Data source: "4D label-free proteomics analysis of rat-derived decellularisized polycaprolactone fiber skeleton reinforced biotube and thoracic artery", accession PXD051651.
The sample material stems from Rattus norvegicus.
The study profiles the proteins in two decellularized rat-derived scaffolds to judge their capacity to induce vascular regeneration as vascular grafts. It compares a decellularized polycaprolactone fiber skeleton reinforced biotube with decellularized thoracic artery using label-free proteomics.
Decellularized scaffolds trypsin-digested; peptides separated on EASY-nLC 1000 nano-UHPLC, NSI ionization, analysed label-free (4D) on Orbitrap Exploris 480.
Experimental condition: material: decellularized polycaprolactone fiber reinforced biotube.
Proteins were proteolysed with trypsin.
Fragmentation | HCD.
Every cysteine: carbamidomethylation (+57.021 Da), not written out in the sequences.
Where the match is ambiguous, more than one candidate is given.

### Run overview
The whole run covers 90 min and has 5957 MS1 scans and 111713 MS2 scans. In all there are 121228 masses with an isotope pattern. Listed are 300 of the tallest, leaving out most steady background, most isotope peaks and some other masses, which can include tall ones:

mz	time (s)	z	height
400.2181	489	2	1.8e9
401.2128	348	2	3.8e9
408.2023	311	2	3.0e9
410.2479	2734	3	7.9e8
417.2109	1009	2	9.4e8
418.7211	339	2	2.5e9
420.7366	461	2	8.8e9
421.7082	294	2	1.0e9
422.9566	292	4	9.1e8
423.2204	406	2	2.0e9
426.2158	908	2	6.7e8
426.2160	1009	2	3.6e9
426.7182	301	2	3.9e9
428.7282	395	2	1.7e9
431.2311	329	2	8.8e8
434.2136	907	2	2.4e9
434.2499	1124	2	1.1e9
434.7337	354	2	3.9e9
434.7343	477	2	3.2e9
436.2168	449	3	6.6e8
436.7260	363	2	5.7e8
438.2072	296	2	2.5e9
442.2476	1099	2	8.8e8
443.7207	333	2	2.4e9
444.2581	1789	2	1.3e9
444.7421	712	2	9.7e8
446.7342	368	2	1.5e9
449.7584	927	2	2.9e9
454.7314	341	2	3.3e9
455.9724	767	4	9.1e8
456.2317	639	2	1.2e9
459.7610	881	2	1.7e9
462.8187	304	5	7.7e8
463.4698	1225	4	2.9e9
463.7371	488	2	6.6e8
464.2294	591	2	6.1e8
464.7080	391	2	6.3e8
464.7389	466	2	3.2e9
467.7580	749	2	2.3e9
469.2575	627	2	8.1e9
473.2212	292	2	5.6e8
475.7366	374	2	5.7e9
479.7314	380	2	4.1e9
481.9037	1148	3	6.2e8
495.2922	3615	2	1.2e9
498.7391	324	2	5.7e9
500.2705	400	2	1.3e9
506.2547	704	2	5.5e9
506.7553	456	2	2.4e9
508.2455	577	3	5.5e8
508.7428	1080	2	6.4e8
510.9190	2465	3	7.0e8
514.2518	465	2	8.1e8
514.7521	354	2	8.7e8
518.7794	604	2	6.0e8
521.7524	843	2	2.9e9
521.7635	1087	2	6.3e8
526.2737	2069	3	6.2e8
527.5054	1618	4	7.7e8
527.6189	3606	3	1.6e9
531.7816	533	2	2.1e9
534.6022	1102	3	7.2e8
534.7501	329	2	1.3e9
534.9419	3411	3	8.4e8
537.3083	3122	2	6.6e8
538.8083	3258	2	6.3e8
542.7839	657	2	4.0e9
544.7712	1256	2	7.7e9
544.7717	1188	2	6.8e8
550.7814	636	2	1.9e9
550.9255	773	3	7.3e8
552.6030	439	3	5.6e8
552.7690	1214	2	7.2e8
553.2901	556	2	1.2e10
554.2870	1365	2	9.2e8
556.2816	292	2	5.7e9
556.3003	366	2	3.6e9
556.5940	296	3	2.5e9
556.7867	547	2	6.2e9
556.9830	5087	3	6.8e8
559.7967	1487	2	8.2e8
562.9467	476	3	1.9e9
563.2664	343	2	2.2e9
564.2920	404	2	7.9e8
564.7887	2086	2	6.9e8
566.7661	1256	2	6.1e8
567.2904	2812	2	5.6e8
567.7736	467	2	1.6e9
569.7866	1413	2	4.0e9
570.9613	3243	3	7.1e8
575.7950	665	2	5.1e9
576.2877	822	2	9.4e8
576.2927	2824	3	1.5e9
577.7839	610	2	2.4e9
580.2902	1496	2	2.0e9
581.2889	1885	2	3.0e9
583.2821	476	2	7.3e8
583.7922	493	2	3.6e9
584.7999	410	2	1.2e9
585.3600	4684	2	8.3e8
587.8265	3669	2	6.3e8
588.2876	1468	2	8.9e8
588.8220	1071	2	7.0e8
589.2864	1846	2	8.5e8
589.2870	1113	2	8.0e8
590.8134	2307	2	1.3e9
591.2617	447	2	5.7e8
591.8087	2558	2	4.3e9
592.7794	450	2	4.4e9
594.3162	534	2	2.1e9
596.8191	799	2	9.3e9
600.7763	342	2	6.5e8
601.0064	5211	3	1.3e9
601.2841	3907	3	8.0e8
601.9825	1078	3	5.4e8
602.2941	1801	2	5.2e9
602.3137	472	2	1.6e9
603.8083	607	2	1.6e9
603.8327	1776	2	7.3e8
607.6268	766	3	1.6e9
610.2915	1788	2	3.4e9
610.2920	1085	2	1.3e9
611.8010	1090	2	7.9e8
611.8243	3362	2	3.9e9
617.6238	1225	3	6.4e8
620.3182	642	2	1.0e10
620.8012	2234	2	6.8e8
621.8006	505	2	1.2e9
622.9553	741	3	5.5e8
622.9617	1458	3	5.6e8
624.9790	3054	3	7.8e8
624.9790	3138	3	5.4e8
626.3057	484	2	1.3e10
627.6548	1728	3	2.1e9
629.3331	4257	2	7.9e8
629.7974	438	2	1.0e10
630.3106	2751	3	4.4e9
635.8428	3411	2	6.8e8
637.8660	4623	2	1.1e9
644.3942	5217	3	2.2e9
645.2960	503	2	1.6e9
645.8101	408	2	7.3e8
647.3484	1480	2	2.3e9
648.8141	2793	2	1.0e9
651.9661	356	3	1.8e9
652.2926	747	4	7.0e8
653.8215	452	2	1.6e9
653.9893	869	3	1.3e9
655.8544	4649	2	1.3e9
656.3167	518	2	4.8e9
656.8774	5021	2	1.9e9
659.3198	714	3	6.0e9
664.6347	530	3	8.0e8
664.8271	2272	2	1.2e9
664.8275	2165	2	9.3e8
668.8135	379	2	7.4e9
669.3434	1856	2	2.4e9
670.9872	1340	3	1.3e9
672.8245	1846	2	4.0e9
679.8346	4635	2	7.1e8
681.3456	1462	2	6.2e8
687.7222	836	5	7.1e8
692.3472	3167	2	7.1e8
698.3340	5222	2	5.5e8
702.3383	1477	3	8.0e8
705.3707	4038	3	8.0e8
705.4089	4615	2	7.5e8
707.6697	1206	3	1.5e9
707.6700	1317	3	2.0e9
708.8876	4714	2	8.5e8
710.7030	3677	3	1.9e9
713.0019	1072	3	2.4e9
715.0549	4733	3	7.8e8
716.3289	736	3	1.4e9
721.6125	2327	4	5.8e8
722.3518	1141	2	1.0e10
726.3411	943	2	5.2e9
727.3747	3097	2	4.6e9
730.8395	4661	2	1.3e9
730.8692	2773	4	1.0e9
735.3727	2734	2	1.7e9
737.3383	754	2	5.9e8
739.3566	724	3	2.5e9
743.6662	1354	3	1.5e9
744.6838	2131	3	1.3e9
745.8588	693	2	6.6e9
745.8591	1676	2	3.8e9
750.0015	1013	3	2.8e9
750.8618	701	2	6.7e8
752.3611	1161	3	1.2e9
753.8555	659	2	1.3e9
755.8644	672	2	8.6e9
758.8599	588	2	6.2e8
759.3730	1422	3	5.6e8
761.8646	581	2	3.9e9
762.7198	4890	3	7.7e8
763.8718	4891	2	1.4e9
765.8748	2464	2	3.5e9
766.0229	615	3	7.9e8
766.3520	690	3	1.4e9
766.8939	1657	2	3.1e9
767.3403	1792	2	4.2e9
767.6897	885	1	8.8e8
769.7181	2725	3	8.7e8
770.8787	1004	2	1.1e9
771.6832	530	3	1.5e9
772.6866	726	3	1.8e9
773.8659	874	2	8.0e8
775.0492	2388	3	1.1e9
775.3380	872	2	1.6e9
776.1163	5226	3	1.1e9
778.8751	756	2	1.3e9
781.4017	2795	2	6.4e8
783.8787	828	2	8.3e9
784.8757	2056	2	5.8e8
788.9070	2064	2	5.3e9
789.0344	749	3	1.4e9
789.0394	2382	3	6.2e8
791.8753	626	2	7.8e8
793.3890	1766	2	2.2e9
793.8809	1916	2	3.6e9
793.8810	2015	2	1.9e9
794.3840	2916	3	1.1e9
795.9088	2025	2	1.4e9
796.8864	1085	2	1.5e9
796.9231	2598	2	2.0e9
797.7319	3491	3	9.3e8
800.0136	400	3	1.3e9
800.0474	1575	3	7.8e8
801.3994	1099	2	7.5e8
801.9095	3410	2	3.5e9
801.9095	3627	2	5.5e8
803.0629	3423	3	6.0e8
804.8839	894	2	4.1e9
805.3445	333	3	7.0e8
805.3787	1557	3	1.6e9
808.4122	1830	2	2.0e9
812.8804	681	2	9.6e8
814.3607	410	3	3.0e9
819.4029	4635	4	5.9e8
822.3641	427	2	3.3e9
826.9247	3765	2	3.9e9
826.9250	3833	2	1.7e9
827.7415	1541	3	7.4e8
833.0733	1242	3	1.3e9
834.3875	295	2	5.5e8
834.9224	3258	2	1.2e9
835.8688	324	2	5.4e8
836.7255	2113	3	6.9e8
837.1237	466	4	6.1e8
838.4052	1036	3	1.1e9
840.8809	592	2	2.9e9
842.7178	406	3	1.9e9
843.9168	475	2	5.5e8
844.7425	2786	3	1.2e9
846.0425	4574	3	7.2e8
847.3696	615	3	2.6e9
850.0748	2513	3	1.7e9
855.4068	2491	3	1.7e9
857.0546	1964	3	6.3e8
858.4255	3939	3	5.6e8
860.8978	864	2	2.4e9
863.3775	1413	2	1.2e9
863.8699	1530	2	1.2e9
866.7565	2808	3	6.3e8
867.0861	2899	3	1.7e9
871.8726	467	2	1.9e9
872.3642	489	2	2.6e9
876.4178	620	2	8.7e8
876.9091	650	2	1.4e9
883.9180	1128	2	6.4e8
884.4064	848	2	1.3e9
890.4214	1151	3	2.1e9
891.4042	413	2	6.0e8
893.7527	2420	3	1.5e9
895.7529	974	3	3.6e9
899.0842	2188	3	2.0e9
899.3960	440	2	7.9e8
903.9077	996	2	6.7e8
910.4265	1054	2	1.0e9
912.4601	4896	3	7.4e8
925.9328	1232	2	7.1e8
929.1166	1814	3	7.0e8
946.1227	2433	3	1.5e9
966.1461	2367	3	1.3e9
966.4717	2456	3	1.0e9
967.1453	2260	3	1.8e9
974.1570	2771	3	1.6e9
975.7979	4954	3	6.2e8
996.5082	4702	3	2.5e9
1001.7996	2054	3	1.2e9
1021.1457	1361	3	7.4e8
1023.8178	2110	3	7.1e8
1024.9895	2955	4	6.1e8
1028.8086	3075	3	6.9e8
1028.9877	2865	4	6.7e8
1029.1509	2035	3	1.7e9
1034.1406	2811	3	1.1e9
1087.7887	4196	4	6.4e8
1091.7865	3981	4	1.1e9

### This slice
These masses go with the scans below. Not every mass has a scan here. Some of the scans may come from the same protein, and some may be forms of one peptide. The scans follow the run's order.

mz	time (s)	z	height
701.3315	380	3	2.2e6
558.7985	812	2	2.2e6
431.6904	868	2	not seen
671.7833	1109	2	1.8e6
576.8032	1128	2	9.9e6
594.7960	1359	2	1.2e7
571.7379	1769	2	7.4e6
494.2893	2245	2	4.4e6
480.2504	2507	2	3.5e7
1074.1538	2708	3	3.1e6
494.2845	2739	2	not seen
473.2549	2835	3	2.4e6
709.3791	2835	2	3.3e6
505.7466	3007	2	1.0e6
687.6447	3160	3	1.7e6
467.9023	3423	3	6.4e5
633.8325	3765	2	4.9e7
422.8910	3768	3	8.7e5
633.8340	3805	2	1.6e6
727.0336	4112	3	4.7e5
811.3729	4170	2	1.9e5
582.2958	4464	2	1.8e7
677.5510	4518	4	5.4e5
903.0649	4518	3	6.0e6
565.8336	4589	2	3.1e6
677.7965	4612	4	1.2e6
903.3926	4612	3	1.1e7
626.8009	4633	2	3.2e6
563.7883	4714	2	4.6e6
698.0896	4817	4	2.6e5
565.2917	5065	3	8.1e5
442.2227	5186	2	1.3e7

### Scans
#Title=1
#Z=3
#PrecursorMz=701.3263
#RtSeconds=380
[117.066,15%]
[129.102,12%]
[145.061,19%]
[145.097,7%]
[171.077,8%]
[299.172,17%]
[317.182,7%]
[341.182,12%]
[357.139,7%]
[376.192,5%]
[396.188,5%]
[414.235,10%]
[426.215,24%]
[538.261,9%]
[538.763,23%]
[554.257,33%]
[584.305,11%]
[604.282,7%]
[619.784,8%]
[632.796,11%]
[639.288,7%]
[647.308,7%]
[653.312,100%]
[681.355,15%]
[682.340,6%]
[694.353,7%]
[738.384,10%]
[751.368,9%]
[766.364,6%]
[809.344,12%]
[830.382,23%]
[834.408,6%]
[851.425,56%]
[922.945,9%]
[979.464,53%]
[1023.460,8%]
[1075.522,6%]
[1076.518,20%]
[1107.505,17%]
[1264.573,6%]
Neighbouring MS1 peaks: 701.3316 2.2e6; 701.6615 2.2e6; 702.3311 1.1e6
Assigned peaks:
317.182 y3+
414.235 y4+
584.305 y6+
681.355 y7+
341.182 y7++
738.384 y8+
851.425 y9+
426.215 y9++
1023.460 y11+
604.282 y13++
1264.573 y14+
632.796 y14++
830.382 y18++
922.945 y20++
979.464 y21++
653.312 y21+++
145.061 b2+
129.102 y1-H2O+
299.172 y3-H2O+
834.408 y9-NH3+
538.261 b6-H2O+
117.066 a2+
171.077 internal P(ox)G
357.139 internal PSGD
396.188 internal P(ox)GPQ
First choice: GSP(ox)GKP(ox)GPQGPSGDP(ox)GPP(ox)GPP(ox)GK
Probability: 40%
Next best: anything else (confidence 60%)
Source protein: Collectin-12 (Colec12, Q4V885), if the peptide is right

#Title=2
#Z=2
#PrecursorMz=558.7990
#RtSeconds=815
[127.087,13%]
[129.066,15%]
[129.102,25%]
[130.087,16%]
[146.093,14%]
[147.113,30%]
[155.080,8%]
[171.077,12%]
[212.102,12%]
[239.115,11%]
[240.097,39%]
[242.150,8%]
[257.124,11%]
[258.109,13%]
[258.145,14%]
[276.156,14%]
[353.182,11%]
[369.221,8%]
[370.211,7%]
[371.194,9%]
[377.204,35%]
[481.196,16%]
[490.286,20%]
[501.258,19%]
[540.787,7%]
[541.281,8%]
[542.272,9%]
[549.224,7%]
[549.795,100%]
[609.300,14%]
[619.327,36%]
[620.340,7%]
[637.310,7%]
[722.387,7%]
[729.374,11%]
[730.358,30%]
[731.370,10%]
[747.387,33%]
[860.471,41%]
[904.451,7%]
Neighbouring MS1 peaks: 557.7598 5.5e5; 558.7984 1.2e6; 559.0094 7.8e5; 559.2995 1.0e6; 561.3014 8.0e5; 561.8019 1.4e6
Assigned peaks:
147.113 y1+
276.156 y2+
377.204 y3+
490.286 y4+
619.327 y5+
747.387 y6+
860.471 y7+
257.124 b2+
370.211 b3+
129.102 y1-H2O+
130.087 y1-NH3+
258.145 y2-H2O+
729.374 y6-H2O+
730.358 y6-NH3+
239.115 b2-H2O+
240.097 b2-NH3+
353.182 b3-NH3+
609.300 b5-H2O+
722.387 b6-H2O+
549.795 parent-H2O++
242.150 internal QL
258.109 internal QE
371.194 internal LQE
First choice: QQLQEITEK
Probability: 99%
Source protein: Collectin-12 (Colec12, Q4V885)

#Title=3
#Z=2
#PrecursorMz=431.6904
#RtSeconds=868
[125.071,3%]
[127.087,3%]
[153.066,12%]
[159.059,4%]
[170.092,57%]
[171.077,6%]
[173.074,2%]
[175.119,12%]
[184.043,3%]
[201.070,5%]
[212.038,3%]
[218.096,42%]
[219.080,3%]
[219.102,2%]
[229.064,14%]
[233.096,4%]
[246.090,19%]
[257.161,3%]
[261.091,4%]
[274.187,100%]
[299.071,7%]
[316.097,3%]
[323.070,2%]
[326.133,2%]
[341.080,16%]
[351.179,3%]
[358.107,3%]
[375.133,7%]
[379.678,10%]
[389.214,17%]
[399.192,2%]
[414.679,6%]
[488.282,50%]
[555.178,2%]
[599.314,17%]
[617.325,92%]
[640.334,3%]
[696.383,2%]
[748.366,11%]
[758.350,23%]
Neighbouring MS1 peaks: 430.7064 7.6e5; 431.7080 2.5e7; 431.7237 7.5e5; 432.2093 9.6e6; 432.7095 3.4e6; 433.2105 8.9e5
Assigned peaks: no ion series assigned
First choice: no reliable match

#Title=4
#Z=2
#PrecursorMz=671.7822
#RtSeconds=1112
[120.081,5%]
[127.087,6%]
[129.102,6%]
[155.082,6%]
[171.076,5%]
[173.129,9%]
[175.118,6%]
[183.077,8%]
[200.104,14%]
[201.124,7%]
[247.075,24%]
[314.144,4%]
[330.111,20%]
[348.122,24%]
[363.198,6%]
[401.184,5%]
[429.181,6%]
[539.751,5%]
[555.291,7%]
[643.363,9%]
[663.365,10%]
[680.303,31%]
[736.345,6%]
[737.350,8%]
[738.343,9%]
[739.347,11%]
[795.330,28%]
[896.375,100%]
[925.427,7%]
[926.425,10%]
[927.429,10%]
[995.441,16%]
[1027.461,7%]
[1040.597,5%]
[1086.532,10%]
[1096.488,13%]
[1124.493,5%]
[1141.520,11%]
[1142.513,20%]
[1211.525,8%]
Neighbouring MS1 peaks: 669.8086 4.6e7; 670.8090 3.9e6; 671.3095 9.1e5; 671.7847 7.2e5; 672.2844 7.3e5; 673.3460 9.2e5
Assigned peaks:
175.118 y1+
363.198 y3+
680.303 y6+
795.330 y7+
896.375 y8+
995.441 y9+
1096.488 y10+
1211.525 y11+
247.075 b2+
348.122 b3+
330.111 b3-H2O+
429.181 b4-H2O+
173.129 internal TV-CO
201.124 internal TV
First choice: MDTVTDGMETSR
Probability: 99%
Source protein: Collectin-12 (Colec12, Q4V885)

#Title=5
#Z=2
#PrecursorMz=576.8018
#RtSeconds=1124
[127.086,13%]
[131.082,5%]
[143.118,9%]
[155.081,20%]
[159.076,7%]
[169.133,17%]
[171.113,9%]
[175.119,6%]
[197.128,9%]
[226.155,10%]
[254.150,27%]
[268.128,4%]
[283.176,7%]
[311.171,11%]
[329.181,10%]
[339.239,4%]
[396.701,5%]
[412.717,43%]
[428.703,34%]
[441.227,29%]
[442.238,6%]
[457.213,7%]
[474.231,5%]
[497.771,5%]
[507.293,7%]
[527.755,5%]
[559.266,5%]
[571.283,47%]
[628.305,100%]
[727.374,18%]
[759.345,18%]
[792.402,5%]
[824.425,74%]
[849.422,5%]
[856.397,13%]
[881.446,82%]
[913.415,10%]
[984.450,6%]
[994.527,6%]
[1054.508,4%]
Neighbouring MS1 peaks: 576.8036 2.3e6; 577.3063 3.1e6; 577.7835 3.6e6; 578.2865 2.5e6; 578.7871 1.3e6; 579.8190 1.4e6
Assigned peaks:
175.119 y1+
474.231 y4+
571.283 y5+
628.305 y6+
727.374 y7+
824.425 y8+
412.717 y8++
881.446 y9+
441.227 y9++
994.527 y10+
497.771 y10++
159.076 b2+
329.181 b4+
254.150 b3-H2O+
311.171 b4-H2O+
507.293 b6-H2O+
131.082 a2+
127.086 internal GP-CO
143.118 internal IG-CO
155.081 internal GP
169.133 internal PV-CO
171.113 internal IG
197.128 internal PV
268.128 internal GPP(ox)
First choice: GTIGPVGPP(ox)GER
Probability: 70%
Next best: anything else (confidence 30%)
Source protein: Collectin-12 (Colec12, Q4V885), if the peptide is right

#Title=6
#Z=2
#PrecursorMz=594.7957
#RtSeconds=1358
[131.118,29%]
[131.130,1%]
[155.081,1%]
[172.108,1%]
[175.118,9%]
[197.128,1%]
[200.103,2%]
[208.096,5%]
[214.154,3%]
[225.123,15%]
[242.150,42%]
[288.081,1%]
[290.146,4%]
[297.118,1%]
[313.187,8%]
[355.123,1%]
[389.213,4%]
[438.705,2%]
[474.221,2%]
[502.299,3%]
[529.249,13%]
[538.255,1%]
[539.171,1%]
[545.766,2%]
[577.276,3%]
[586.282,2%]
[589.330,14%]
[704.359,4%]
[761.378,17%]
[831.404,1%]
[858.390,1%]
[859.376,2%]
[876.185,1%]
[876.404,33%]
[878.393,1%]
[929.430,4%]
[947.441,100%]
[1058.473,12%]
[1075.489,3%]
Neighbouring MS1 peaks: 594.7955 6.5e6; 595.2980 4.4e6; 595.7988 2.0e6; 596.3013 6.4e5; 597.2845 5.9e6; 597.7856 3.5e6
Assigned peaks:
175.118 y1+
290.146 y2+
389.213 y3+
502.299 y4+
589.330 y5+
704.359 y6+
761.378 y7+
876.404 y8+
438.705 y8++
947.441 y9+
474.221 y9++
538.255 y10++
242.150 b2+
313.187 b3+
858.390 y8-H2O+
859.376 y8-NH3+
929.430 y9-H2O+
1058.473 y10-NH3+
529.249 y10-H2O++
225.123 b2-NH3+
214.154 a2+
586.282 parent-NH3++
172.108 internal QA-CO
200.103 internal QA
288.081 internal N(deam)GD
First choice: LQAN(deam)GDSLVDR
Probability: 99%
Source protein: Collectin-12 (Colec12, Q4V885)

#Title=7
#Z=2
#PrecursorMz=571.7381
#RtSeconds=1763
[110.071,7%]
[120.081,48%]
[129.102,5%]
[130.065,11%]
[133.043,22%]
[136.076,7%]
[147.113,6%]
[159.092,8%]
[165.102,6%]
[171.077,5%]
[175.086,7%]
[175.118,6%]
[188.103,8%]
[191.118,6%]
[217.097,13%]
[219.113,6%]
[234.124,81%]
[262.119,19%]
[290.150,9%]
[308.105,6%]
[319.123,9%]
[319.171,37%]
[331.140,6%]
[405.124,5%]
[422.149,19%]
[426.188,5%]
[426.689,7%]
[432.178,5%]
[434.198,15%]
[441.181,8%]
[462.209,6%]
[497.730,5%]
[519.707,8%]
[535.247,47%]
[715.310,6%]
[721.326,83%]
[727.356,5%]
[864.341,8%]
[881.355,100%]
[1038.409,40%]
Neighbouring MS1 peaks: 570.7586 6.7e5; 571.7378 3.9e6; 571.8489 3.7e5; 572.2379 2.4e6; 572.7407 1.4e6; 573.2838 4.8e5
Assigned peaks:
175.118 y1+
319.171 y3+
434.198 y4+
535.247 y5+
721.326 y6+
881.355 y7+
441.181 y7++
262.119 b2+
422.149 b3+
432.178 y7-H2O++
405.124 b3-NH3+
234.124 a2+
308.105 internal FC
120.081 immonium F
133.043 immonium C(cam)
159.092 immonium W
First choice: NFCWTDGSR
Probability: 99%
Source protein: Proteoglycan 3 (Predicted) (Prg3, A6HMS6)

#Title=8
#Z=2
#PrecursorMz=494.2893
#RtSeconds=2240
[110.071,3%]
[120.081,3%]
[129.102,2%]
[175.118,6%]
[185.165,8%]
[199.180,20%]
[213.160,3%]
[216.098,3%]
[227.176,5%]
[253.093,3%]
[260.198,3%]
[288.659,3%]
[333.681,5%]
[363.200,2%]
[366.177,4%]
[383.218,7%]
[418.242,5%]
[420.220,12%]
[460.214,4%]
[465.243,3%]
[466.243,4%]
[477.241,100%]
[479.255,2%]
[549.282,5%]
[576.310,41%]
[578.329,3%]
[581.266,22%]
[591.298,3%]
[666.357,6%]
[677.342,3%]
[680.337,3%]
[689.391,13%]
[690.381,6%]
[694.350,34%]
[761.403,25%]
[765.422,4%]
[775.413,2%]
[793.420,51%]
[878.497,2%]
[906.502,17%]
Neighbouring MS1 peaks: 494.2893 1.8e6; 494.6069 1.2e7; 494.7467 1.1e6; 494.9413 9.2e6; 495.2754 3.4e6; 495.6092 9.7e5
Assigned peaks:
260.198 y2+
591.298 y5+
761.403 y7+
227.176 b2+
129.102 y1-H2O+
199.180 a2+
First choice: LIAVESDLK
Probability: 90%
Source protein: Collectin-12 (Colec12, Q4V885)
Likely co-fragmented peptide: SQIHDIVLVGGSTR (3+, m/z 494.61): y1+ 175.118, b2+ 216.098, y3+ 363.200, y4+ 420.220, b4+ 466.243, y5+ 477.241, y6+ 576.310, b5+ 581.266, y7+ 689.391, b6+ 694.350, b7+ 793.420, b8+ 906.502

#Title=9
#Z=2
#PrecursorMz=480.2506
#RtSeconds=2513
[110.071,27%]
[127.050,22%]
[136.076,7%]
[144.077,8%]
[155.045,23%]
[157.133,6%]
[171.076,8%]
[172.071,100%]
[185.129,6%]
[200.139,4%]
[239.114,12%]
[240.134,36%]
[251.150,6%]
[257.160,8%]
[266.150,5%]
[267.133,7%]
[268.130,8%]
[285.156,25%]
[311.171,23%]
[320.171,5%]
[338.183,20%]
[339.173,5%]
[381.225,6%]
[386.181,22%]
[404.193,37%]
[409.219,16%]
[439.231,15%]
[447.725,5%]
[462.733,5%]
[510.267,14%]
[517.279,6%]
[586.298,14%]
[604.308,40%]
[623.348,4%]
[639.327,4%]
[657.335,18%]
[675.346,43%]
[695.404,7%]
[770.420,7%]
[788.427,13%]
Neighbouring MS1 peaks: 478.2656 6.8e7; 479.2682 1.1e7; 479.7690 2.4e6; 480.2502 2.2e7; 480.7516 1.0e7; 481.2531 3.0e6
Assigned peaks:
267.133 y2+
404.193 y3+
517.279 y4+
604.308 y5+
675.346 y6+
788.427 y7+
172.071 b2+
285.156 b3+
386.181 y3-H2O+
586.298 y5-H2O+
657.335 y6-H2O+
770.420 y7-H2O+
155.045 b2-NH3+
268.130 b3-NH3+
144.077 a2+
257.160 a3+
157.133 internal LA-CO
185.129 internal LA
239.114 internal HT
251.150 internal IH
320.171 internal SIH-H2O
338.183 internal SIH
409.219 internal ASIH
439.231 internal SIHT
110.071 immonium H
First choice: GNLASIHTF
Probability: 99%
Source protein: Proteoglycan 3 (Predicted) (Prg3, A6HMS6)

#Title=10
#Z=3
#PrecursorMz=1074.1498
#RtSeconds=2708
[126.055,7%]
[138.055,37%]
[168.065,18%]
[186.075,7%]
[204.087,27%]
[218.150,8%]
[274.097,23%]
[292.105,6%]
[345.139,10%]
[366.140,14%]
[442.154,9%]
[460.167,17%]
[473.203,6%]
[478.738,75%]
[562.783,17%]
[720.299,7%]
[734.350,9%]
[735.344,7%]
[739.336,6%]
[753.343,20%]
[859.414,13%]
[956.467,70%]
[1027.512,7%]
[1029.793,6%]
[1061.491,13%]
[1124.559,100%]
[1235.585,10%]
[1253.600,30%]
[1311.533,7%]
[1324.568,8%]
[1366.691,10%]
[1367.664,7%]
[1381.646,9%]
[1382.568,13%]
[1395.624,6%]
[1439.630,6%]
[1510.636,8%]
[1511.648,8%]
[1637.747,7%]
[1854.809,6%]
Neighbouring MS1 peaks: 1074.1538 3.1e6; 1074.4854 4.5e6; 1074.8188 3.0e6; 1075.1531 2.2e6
Assigned peaks:
218.150 y2+
859.414 y8+
956.467 y9+
478.738 y9++
1027.512 y10+
1124.559 y11+
562.783 y11++
1253.600 y12+
1366.691 y13+
460.167 b5+
753.343 b8+
1311.533 b14+
1382.568 b15+
1510.636 b17+
1235.585 y12-H2O+
442.154 b5-H2O+
345.139 internal SQE
1511.648 b17+ isotope
First choice: GEGESPPVN(deam)GADEAAGATGDAIEPAPPSQEAEAK
Probability: 80%
Next best: anything else (confidence 20%)
Source protein: MARCKS-related protein (Marcksl1, Q9EPH2), if the peptide is right

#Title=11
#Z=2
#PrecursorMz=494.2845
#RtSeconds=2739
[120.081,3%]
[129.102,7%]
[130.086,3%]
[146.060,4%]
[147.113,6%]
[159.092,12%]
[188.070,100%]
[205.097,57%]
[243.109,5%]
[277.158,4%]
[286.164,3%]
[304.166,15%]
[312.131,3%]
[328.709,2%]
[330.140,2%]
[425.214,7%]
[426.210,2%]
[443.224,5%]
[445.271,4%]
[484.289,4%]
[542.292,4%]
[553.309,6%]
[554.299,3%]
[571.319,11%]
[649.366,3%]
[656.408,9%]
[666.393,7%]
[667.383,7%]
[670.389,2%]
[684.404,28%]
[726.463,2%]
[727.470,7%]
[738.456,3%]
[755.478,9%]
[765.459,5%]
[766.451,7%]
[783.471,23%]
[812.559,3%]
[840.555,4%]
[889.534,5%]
Assigned peaks:
205.097 y1+
304.166 y2+
484.289 b4+
571.319 b5+
286.164 b5++
684.404 b6+
783.471 b7+
553.309 b5-H2O+
277.158 b5-H2O++
666.393 b6-H2O+
667.383 b6-NH3+
765.459 b7-H2O+
766.451 b7-NH3+
656.408 a6+
755.478 a7+
243.109 internal NQ
312.131 internal NQS-H2O
330.140 internal NQS
443.224 internal INQS
159.092 immonium W
First choice: KINQSIVW
Probability: 98%
Source protein: Proteoglycan 3 (Predicted) (Prg3, A6HMS6)

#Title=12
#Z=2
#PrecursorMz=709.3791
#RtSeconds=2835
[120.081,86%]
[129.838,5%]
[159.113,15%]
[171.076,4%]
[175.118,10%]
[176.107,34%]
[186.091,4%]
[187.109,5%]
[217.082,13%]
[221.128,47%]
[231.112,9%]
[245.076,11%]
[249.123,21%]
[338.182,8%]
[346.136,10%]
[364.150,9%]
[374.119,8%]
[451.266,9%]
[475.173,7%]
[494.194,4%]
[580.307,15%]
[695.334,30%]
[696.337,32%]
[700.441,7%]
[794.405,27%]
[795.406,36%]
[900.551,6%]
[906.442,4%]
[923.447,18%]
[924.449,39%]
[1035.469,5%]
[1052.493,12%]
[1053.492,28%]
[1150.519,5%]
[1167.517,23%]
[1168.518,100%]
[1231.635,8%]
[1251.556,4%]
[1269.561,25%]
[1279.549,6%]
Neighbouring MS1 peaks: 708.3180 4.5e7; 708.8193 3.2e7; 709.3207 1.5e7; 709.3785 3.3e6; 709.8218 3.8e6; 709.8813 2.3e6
Assigned peaks:
700.441 y6+
900.551 y8+
1231.635 y11+
187.109 b2+
159.113 a2+
First choice: SVDDTSLAIQQIK
Probability: 90%
Source protein: Collectin-12 (Colec12, Q4V885)

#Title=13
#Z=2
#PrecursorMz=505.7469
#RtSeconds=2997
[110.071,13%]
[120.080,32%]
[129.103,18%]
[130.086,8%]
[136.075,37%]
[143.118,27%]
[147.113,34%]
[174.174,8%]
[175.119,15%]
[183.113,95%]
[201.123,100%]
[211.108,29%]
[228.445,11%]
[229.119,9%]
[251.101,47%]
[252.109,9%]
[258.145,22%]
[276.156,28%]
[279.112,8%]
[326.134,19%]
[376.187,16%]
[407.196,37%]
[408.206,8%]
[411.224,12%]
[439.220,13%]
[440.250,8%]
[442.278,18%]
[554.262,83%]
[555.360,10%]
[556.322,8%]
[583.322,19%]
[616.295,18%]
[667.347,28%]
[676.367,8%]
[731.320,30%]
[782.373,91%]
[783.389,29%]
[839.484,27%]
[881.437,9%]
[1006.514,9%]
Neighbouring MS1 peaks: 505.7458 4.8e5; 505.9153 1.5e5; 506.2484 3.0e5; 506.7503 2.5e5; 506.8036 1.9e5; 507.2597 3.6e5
Assigned peaks:
147.113 y1+
276.156 y2+
407.196 y3+
554.262 y4+
667.347 y5+
782.373 y6+
881.437 y7+
229.119 b2+
129.103 y1-H2O+
130.086 y1-NH3+
258.145 y2-H2O+
211.108 b2-H2O+
326.134 b3-H2O+
439.220 b4-H2O+
201.123 a2+
376.187 internal DLF
120.080 immonium F
First choice: EVDLFMEK
Probability: 99%
Source protein: Thromboxane-A synthase (Tbxas1, P49430)

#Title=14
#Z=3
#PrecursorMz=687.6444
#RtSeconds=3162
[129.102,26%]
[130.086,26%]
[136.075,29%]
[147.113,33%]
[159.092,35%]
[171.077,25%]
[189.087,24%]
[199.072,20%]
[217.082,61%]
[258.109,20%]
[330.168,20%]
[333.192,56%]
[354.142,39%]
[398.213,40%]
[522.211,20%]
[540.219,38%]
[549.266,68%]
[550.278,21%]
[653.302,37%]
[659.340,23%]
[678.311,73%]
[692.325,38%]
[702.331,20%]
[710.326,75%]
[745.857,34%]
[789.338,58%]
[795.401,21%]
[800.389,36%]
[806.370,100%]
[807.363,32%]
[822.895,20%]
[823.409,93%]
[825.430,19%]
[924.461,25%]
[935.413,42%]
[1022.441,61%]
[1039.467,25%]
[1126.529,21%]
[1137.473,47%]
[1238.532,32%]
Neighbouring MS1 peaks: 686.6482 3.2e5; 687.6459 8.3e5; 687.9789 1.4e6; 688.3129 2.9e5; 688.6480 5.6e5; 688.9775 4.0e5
Assigned peaks:
147.113 y1+
333.192 y2+
549.266 y4+
678.311 y5+
806.370 y6+
935.413 y7+
1022.441 y8+
1137.473 y9+
1238.532 y10+
217.082 b2+
354.142 b3+
540.219 b4+
653.302 b5+
710.326 b6+
823.409 b7+
924.461 b8+
1126.529 b10+
129.102 y1-H2O+
130.086 y1-NH3+
789.338 y6-NH3+
199.072 b2-H2O+
522.211 b4-H2O+
189.087 a2+
258.109 internal EQ
330.168 internal LTD
159.092 immonium W
First choice: ESHWIGLTDSEQESEWK
Probability: 99%
Source protein: Collectin-12 (Colec12, Q4V885)

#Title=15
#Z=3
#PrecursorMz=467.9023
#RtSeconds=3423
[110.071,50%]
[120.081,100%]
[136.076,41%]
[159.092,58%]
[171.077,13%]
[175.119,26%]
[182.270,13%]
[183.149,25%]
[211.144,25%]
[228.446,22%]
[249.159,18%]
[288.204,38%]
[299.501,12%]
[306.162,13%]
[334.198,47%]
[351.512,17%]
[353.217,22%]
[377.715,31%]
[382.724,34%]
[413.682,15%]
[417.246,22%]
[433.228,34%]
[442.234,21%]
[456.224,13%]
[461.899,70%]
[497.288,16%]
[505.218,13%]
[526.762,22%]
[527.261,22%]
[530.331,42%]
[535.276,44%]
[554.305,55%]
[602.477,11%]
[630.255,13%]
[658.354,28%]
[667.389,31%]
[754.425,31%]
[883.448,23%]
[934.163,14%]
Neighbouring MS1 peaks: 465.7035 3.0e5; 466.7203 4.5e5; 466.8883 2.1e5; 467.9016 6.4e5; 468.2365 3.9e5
Assigned peaks:
175.119 y1+
288.204 y2+
417.246 y3+
530.331 y4+
667.389 y5+
334.198 y5++
754.425 y6+
377.715 y6++
442.234 y7++
535.276 y8++
433.228 y7-H2O++
526.762 y8-NH3++
461.899 parent-H2O+++
110.071 immonium H
120.081 immonium F
159.092 immonium W
527.261 y8-NH3++ isotope
First choice: QGFWESHLELR
Probability: 99%
Source protein: Thromboxane-A synthase (Tbxas1, P49430)

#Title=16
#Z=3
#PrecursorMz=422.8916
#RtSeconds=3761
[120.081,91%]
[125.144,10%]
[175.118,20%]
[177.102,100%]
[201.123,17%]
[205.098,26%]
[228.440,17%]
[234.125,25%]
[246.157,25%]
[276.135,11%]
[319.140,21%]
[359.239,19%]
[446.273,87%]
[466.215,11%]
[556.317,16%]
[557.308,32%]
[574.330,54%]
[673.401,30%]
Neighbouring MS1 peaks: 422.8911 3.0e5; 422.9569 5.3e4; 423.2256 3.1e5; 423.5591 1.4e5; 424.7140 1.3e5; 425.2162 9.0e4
Assigned peaks:
175.118 y1+
246.157 y2+
359.239 y3+
446.273 y4+
574.330 y5+
673.401 y6+
205.098 b2+
319.140 b3+
466.215 b4+
556.317 y5-H2O+
557.308 y5-NH3+
177.102 a2+
201.123 internal SL
276.135 internal FQ
120.081 immonium F
First choice: GFNFQVQSLAR
Probability: 99%
Source protein: Proteoglycan 3 (Predicted) (Prg3, A6HMS6)

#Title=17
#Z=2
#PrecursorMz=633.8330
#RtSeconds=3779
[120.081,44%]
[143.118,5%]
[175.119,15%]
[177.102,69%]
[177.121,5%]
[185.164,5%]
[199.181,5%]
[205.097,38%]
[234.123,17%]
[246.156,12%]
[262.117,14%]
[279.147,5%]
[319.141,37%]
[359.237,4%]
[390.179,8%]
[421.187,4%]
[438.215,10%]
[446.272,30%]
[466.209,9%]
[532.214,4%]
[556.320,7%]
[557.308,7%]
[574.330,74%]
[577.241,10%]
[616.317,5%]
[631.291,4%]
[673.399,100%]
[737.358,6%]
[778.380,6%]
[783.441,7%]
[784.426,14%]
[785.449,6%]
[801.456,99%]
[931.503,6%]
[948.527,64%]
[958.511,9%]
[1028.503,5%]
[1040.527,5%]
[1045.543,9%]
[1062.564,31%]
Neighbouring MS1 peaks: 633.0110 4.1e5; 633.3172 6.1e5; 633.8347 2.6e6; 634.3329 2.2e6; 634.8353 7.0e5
The same neutral mass as scan 16, at another charge and at about the same time. The peaks in common include that scan's b3+, b4+, y1+, y2+, y3+, y4+, y5+ and y6+.
Assigned peaks:
175.119 y1+
246.156 y2+
359.237 y3+
446.272 y4+
574.330 y5+
673.399 y6+
801.456 y7+
948.527 y8+
1062.564 y9+
205.097 b2+
319.141 b3+
466.209 b4+
556.320 y5-H2O+
557.308 y5-NH3+
783.441 y7-H2O+
784.426 y7-NH3+
931.503 y8-NH3+
1045.543 y9-NH3+
577.241 b5-NH3+
177.102 a2+
438.215 a4+
234.123 internal FN-CO
262.117 internal FN
390.179 internal NFQ
120.081 immonium F
First choice: GFNFQVQSLAR
Probability: 99%
Source protein: Proteoglycan 3 (Predicted) (Prg3, A6HMS6)

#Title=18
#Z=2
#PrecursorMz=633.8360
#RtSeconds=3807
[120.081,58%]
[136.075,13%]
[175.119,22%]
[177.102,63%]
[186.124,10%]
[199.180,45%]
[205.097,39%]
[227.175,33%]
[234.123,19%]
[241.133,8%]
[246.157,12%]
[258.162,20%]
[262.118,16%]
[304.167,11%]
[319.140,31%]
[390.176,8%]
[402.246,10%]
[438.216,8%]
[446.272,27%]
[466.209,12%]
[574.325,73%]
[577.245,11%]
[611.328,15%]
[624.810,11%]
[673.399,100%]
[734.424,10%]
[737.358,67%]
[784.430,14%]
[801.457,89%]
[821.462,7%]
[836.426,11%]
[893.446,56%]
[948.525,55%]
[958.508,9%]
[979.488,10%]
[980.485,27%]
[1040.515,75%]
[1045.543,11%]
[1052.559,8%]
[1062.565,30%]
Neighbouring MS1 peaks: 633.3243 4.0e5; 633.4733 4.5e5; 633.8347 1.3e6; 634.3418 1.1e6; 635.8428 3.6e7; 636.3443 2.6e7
The same neutral mass as scan 16, at another charge. The peaks in common include scan 16's b2+, b3+, b4+, y1+, y2+, y4+, y5+ and y6+.
Assigned peaks:
175.119 y1+
246.157 y2+
446.272 y4+
574.325 y5+
673.399 y6+
801.457 y7+
948.525 y8+
1062.565 y9+
205.097 b2+
319.140 b3+
466.209 b4+
784.430 y7-NH3+
1045.543 y9-NH3+
577.245 b5-NH3+
177.102 a2+
438.216 a4+
234.123 internal FN-CO
262.118 internal FN
390.176 internal NFQ
120.081 immonium F
First choice: GFNFQVQSLAR
Probability: 99%
Source protein: Proteoglycan 3 (Predicted) (Prg3, A6HMS6)

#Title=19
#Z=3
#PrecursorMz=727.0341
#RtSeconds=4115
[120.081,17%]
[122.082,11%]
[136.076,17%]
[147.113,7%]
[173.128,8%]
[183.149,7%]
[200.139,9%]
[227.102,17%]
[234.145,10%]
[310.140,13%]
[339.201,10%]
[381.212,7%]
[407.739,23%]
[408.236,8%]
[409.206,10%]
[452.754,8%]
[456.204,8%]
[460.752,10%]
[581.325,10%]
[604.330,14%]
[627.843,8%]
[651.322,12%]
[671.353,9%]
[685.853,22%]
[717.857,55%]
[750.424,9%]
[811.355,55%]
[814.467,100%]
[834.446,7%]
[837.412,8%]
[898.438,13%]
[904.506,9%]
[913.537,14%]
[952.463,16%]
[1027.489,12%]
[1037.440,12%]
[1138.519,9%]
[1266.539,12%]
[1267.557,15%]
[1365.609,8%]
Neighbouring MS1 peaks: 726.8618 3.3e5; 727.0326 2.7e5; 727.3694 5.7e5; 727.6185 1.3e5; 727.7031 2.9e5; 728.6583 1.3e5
Assigned peaks:
147.113 y1+
234.145 y2+
604.330 y5+
814.467 y7+
407.739 y7++
913.537 y8+
651.322 b5+
811.355 b6+
1037.440 b8+
1138.519 b9+
1266.539 b10+
1365.609 b11+
627.843 y11-NH3++
227.102 internal PE
339.201 internal PLQ
581.325 internal PLQLE
120.081 immonium F
First choice: FRFEACPETQVPLQLESK
Probability: 99%
Source protein: Thromboxane-A synthase (Tbxas1, P49430)

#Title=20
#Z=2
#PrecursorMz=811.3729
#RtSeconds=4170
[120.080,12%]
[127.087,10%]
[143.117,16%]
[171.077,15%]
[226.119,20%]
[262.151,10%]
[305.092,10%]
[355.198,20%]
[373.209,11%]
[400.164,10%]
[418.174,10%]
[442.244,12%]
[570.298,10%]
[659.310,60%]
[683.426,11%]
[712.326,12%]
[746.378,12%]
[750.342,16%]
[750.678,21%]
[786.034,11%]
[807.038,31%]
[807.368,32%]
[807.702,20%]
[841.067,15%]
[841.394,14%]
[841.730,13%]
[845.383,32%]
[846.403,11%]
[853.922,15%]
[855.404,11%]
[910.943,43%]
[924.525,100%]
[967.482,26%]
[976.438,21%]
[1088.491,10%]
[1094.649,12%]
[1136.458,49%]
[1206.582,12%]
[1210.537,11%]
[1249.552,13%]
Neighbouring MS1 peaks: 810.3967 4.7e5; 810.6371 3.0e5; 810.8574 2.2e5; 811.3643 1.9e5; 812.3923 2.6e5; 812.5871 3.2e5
Assigned peaks:
262.151 y2+
659.310 y6+
845.383 y7+
976.438 y8+
1136.458 y9+
1249.552 y10+
373.209 b4+
355.198 b4-H2O+
First choice: SLTAICMWPGQDSR
Probability: 90%
Source protein: Equilibrative nucleoside transporter 1 (Slc29a1, O54698)

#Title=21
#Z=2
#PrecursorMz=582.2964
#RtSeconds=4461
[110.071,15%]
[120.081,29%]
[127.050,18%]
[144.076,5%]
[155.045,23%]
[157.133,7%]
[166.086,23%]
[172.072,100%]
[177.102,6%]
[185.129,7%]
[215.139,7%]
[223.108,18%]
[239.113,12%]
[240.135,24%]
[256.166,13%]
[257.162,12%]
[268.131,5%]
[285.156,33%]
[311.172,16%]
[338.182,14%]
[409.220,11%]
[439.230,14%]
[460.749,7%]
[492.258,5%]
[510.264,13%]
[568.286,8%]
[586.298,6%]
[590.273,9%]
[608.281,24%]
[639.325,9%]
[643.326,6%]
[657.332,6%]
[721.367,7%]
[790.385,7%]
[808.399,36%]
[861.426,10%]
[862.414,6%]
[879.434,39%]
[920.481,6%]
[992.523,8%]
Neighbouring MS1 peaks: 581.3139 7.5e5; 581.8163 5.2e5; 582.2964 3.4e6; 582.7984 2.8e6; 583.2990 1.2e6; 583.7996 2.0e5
Compared with scan 9, this peptide measures about 204.09 Da heavier. Recurring here: that scan's b2+ and b3+. Moved by the same mass: scan 9's y3+ to 608.281 (y5+ here), y4+ to 721.367 (y6+ here), y5+ to 808.399 (y7+ here), y6+ to 879.434 (y8+ here), y7+ to 992.523 (y9+ here).
Assigned peaks:
166.086 y1+
223.108 y2+
608.281 y5+
721.367 y6+
808.399 y7+
879.434 y8+
992.523 y9+
172.072 b2+
285.156 b3+
590.273 y5-H2O+
790.385 y7-H2O+
861.426 y8-H2O+
155.045 b2-NH3+
268.131 b3-NH3+
338.182 b4-H2O+
144.076 a2+
257.162 a3+
157.133 internal LA-CO
185.129 internal LA
239.113 internal HT
409.220 internal ASIH
439.230 internal SIHT
110.071 immonium H
120.081 immonium F
First choice: GNLASIHTFGF
Probability: 99%
Source protein: Proteoglycan 3 (Predicted) (Prg3, A6HMS6)

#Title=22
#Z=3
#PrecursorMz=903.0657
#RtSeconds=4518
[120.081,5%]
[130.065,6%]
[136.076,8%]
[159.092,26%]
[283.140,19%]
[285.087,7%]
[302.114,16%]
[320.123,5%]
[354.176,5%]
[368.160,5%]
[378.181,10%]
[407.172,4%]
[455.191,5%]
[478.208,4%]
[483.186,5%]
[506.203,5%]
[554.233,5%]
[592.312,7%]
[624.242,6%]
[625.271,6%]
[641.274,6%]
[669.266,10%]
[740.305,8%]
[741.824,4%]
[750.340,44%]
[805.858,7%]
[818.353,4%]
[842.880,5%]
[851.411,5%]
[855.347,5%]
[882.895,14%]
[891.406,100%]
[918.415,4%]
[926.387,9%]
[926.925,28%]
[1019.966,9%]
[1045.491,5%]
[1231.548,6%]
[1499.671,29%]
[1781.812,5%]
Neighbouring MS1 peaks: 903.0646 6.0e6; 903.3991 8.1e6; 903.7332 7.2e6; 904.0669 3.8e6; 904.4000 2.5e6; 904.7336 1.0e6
Assigned peaks:
378.181 y3+
592.312 y5+
851.411 y7+
1045.491 y9+
1231.548 y11+
1499.671 y14+
750.340 y14++
842.880 y16++
1781.812 y17+
891.406 y17++
926.925 y18++
1019.966 y19++
302.114 b2+
506.203 b4+
669.266 b5+
855.347 b6+
926.387 b7+
741.824 y14-NH3++
805.858 y15-NH3++
882.895 y17-NH3++
918.415 y18-NH3++
478.208 a4+
641.274 a5+
283.140 internal PGQ
320.123 internal DFG
354.176 internal APGQ
368.160 internal FGY
407.172 internal GYW
455.191 internal PGNGE
483.186 internal DFGY
120.081 immonium F
136.076 immonium Y
159.092 immonium W
First choice: WDFGYWAPGQPGNGEGHCVTLCAK
Probability: 99%
Source protein: Proteoglycan 3 (Predicted) (Prg3, A6HMS6)

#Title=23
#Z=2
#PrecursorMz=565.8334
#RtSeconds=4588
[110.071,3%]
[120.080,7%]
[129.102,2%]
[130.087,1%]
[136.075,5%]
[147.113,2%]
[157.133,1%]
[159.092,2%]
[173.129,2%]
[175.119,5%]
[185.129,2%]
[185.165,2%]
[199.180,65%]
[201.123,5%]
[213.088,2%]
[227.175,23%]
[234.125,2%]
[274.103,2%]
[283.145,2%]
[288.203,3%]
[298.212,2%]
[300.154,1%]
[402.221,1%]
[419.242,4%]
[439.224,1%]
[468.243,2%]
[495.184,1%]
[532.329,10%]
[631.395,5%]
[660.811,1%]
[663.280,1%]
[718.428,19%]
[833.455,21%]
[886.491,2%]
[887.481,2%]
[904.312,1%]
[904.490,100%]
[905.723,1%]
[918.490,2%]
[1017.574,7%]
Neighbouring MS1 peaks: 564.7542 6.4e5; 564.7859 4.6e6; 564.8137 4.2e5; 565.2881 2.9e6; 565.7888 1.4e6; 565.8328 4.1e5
Assigned peaks:
175.119 y1+
288.203 y2+
419.242 y3+
532.329 y4+
631.395 y5+
718.428 y6+
833.455 y7+
904.490 y8+
1017.574 y9+
227.175 b2+
298.212 b3+
402.221 y3-NH3+
199.180 a2+
157.133 internal IA-CO
185.129 internal IA
274.103 internal ADS
300.154 internal IAD
First choice: LIADSVLMLR
Probability: 99%
Source protein: Thromboxane-A synthase (Tbxas1, P49430)

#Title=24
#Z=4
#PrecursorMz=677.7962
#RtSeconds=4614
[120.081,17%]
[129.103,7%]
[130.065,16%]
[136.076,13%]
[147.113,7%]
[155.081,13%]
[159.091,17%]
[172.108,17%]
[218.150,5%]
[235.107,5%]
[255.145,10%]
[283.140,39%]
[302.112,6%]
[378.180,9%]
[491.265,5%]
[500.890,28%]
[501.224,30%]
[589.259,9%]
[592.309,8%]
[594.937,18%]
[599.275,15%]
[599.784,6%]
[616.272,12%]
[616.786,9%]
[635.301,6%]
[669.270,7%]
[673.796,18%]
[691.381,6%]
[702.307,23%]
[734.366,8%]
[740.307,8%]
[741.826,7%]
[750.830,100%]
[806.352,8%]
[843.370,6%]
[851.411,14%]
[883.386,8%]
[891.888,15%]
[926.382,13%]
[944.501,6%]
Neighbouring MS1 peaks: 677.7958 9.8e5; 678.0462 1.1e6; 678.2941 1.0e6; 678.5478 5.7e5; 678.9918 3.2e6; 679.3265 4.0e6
Compared with scan 22, the neutral mass is about 0.98 Da heavier. Recurring here: that scan's b2+, b5+, b7+, y3+, y5+ and y7+. Moved by the same mass, divided by the ion's charge: scan 22's y14++ to 750.830, y16++ to 843.370, y17++ to 891.888.
Assigned peaks:
147.113 y1+
218.150 y2+
378.180 y3+
491.265 y4+
592.309 y5+
691.381 y6+
851.411 y7+
673.796 y12++
702.307 y13++
750.830 y14++
500.890 y14+++
843.370 y16++
891.888 y17++
594.937 y17+++
302.112 b2+
669.270 b5+
926.382 b7+
129.103 y1-H2O+
741.826 y14-H2O++
806.352 y15-NH3++
883.386 y17-NH3++
155.081 internal PG
283.140 internal PGQ
120.081 immonium F
136.076 immonium Y
159.091 immonium W
501.224 y14+++ isotope
First choice: WDFGYWAPGQPGN(deam)GEGHCVTLCAK
Probability: 95%
Source protein: Proteoglycan 3 (Predicted) (Prg3, A6HMS6)

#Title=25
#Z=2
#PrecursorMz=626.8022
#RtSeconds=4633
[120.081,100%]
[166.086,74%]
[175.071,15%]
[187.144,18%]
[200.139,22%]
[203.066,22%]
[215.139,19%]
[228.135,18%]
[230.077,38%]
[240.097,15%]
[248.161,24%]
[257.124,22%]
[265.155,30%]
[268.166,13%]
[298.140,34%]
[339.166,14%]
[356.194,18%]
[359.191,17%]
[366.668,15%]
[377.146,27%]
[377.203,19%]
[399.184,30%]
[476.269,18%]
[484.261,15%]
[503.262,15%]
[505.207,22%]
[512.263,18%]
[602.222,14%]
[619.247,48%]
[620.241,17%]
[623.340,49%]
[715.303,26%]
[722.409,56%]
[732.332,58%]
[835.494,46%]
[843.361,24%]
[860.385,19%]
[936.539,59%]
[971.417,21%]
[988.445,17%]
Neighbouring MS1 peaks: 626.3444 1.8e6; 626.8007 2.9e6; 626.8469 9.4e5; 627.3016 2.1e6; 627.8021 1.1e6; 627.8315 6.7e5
Assigned peaks:
166.086 y1+
265.155 y2+
230.077 b2+
377.146 b3+
505.207 b4+
619.247 b5+
732.332 b6+
860.385 b7+
988.445 b8+
503.262 y4-H2O+
602.222 b5-NH3+
715.303 b6-NH3+
843.361 b7-NH3+
971.417 b8-NH3+
200.139 internal NL-CO
228.135 internal NL
257.124 internal QQ
356.194 internal QNL
120.081 immonium F
First choice: NDFQNLQQVF
Probability: 99%
Source protein: Collectin-12 (Colec12, Q4V885)

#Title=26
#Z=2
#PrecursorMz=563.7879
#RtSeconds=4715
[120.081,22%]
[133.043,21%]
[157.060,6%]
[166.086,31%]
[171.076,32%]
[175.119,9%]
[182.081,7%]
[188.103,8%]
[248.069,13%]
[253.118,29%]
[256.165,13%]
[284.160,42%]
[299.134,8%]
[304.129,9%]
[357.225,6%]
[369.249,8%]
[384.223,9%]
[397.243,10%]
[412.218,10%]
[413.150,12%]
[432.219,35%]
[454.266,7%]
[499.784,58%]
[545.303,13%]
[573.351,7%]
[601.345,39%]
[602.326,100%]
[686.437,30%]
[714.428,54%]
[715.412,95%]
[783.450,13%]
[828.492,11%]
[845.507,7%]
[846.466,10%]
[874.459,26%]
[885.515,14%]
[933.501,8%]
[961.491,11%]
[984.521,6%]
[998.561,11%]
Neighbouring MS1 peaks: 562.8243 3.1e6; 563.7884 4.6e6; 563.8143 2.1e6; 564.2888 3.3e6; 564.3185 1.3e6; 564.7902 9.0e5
Assigned peaks:
166.086 y1+
253.118 y2+
413.150 y3+
357.225 b3+
601.345 b5+
714.428 b6+
874.459 b7+
961.491 b8+
573.351 a5+
686.437 a6+
846.466 a7+
933.501 a8+
120.081 immonium F
133.043 immonium C(cam)
First choice: SRLPFICSF
Probability: 99%
Source protein: Proteoglycan 3 (Predicted) (Prg3, A6HMS6)

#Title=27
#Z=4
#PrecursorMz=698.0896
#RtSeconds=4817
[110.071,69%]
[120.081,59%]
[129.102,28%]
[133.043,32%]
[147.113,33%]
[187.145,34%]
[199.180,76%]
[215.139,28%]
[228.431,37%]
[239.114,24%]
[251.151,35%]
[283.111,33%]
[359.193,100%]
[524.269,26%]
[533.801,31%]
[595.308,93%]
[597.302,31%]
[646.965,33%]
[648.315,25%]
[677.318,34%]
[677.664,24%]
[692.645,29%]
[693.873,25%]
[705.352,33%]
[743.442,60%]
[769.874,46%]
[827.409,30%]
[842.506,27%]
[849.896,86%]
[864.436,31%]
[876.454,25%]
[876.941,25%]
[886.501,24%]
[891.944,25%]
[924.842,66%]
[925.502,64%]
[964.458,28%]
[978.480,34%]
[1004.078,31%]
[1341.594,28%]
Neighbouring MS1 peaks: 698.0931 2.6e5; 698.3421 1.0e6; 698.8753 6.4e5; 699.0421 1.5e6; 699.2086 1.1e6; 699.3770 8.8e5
Assigned peaks:
147.113 y1+
359.193 y3+
705.352 y12++
769.874 y13++
849.896 y14++
251.151 b2+
524.269 b4+
595.308 b5+
864.436 b8+
978.480 b9+
129.102 y1-H2O+
110.071 immonium H
133.043 immonium C(cam)
First choice: LHCLAPTANICEDIICHALLDPDK
Probability: 90%
Source protein: DOP1 leucine zipper like protein B (Dop1b, A0ABK0LFK5)

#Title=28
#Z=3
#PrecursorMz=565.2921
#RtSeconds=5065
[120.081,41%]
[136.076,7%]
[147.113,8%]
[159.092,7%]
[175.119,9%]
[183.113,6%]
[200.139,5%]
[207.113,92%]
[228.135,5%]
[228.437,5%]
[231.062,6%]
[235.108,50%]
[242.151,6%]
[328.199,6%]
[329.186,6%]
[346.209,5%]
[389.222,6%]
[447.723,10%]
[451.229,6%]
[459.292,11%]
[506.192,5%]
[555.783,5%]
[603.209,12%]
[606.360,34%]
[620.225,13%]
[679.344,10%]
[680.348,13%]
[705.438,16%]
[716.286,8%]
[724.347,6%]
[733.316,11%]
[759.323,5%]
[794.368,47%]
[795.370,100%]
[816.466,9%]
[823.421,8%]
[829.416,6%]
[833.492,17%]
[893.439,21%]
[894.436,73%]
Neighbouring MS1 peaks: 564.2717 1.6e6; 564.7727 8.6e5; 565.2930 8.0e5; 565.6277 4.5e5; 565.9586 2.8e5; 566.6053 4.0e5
Assigned peaks:
147.113 y1+
346.209 y3+
459.292 y4+
606.360 y5+
705.438 y6+
833.492 y7+
231.062 b2+
506.192 b4+
620.225 b5+
733.316 b6+
200.139 y2-H2O+
328.199 y3-H2O+
329.186 y3-NH3+
816.466 y7-NH3+
603.209 b5-NH3+
716.286 b6-NH3+
389.222 internal FLQ
120.081 immonium F
First choice: N(deam)DFQNLQQVFLQAK
Probability: 95%
Source protein: Collectin-12 (Colec12, Q4V885)

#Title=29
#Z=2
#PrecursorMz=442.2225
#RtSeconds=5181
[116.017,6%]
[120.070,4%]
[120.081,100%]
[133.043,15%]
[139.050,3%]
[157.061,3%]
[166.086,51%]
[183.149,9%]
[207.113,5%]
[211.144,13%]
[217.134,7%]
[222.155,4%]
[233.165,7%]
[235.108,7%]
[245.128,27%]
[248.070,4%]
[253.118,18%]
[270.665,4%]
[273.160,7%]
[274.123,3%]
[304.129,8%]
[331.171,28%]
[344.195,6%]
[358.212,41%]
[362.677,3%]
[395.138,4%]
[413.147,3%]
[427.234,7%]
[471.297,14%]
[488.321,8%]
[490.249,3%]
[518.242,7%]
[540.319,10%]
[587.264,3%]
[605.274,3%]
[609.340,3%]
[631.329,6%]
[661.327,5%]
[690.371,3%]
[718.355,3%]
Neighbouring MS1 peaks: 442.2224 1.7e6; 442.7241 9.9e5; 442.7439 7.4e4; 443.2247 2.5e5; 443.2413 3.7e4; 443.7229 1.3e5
Against scan 26, the neutral mass is about 243.13 Da lighter. The peaks in common include scan 26's y1+, y2+ and y3+. Shifted by that mass: that scan's b5+ to 358.212 (b3+ here), b6+ to 471.297 (b4+ here), b7+ to 631.329 (b5+ here), b8+ to 718.355 (b6+ here).
Assigned peaks:
166.086 y1+
253.118 y2+
413.147 y3+
211.144 b2+
358.212 b3+
471.297 b4+
631.329 b5+
718.355 b6+
235.108 y2-H2O+
395.138 y3-H2O+
183.149 a2+
217.134 internal PF-CO
245.128 internal PF
248.070 internal CS
274.123 internal IC
518.242 internal PFIC
605.274 internal PFICS
120.081 immonium F
133.043 immonium C(cam)
First choice: LPFICSF
Probability: 95%
Source protein: Proteoglycan 3 (Predicted) (Prg3, A6HMS6)

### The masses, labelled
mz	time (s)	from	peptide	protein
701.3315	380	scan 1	GSP(ox)GKP(ox)GPQGPSGDP(ox)GPP(ox)GPP(ox)GK (only a guess)	Colec12, if the peptide is right
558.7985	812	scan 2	QQLQEITEK	Colec12
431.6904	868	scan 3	unknown	-
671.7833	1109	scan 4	MDTVTDGMETSR	Colec12
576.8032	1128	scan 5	GTIGPVGPP(ox)GER (uncertain)	Colec12, if the peptide is right
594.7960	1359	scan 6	LQAN(deam)GDSLVDR	Colec12
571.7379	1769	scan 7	NFCWTDGSR	Prg3
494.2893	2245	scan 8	LIAVESDLK	Colec12
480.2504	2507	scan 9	GNLASIHTF	Prg3
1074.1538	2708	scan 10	GEGESPPVN(deam)GADEAAGATGDAIEPAPPSQEAEAK (uncertain)	Marcksl1, if the peptide is right
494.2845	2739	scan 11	KINQSIVW	Prg3
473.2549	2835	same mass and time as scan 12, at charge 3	SVDDTSLAIQQIK	Colec12
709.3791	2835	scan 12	SVDDTSLAIQQIK	Colec12
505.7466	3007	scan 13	EVDLFMEK	Tbxas1
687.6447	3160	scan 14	ESHWIGLTDSEQESEWK	Colec12
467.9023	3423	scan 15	QGFWESHLELR	Tbxas1
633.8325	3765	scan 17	GFNFQVQSLAR	Prg3
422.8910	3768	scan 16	GFNFQVQSLAR	Prg3
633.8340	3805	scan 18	GFNFQVQSLAR	Prg3
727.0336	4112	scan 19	FRFEACPETQVPLQLESK	Tbxas1
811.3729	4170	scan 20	SLTAICMWPGQDSR	Slc29a1
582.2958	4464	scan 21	GNLASIHTFGF	Prg3
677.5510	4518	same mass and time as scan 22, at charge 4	WDFGYWAPGQPGNGEGHCVTLCAK	Prg3
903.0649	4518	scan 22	WDFGYWAPGQPGNGEGHCVTLCAK	Prg3
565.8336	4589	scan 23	LIADSVLMLR	Tbxas1
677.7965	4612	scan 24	WDFGYWAPGQPGN(deam)GEGHCVTLCAK	Prg3
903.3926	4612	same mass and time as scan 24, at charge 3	WDFGYWAPGQPGN(deam)GEGHCVTLCAK	Prg3
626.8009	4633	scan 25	NDFQNLQQVF	Colec12
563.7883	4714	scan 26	SRLPFICSF	Prg3
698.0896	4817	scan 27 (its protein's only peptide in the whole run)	LHCLAPTANICEDIICHALLDPDK	Dop1b (rests on one peptide)
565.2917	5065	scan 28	N(deam)DFQNLQQVFLQAK	Colec12
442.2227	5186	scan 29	LPFICSF	Prg3

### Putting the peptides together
- Scans 2, 4, 6, 8, 12, 14, 25 and 28: 8 peptides of Collectin-12 (Colec12, Q4V885). These scans cover residues 65-76, 83-91, 120-128, 139-149, 226-252 and 662-678 of its 742 residues. Scans 1 and 5 may belong here too.
- Scans 7, 9, 11, 16, 17, 18, 21, 22, 24, 26 and 29: 8 peptides of Proteoglycan 3 (Predicted) (Prg3, A6HMS6). These scans cover residues 134-161, 174-206 and 217-225 of its 225 residues.
- Scans 13, 15, 19 and 23: 4 peptides of Thromboxane-A synthase (Tbxas1, P49430). These scans cover residues 61-71, 119-128, 370-377 and 500-517 of its 533 residues.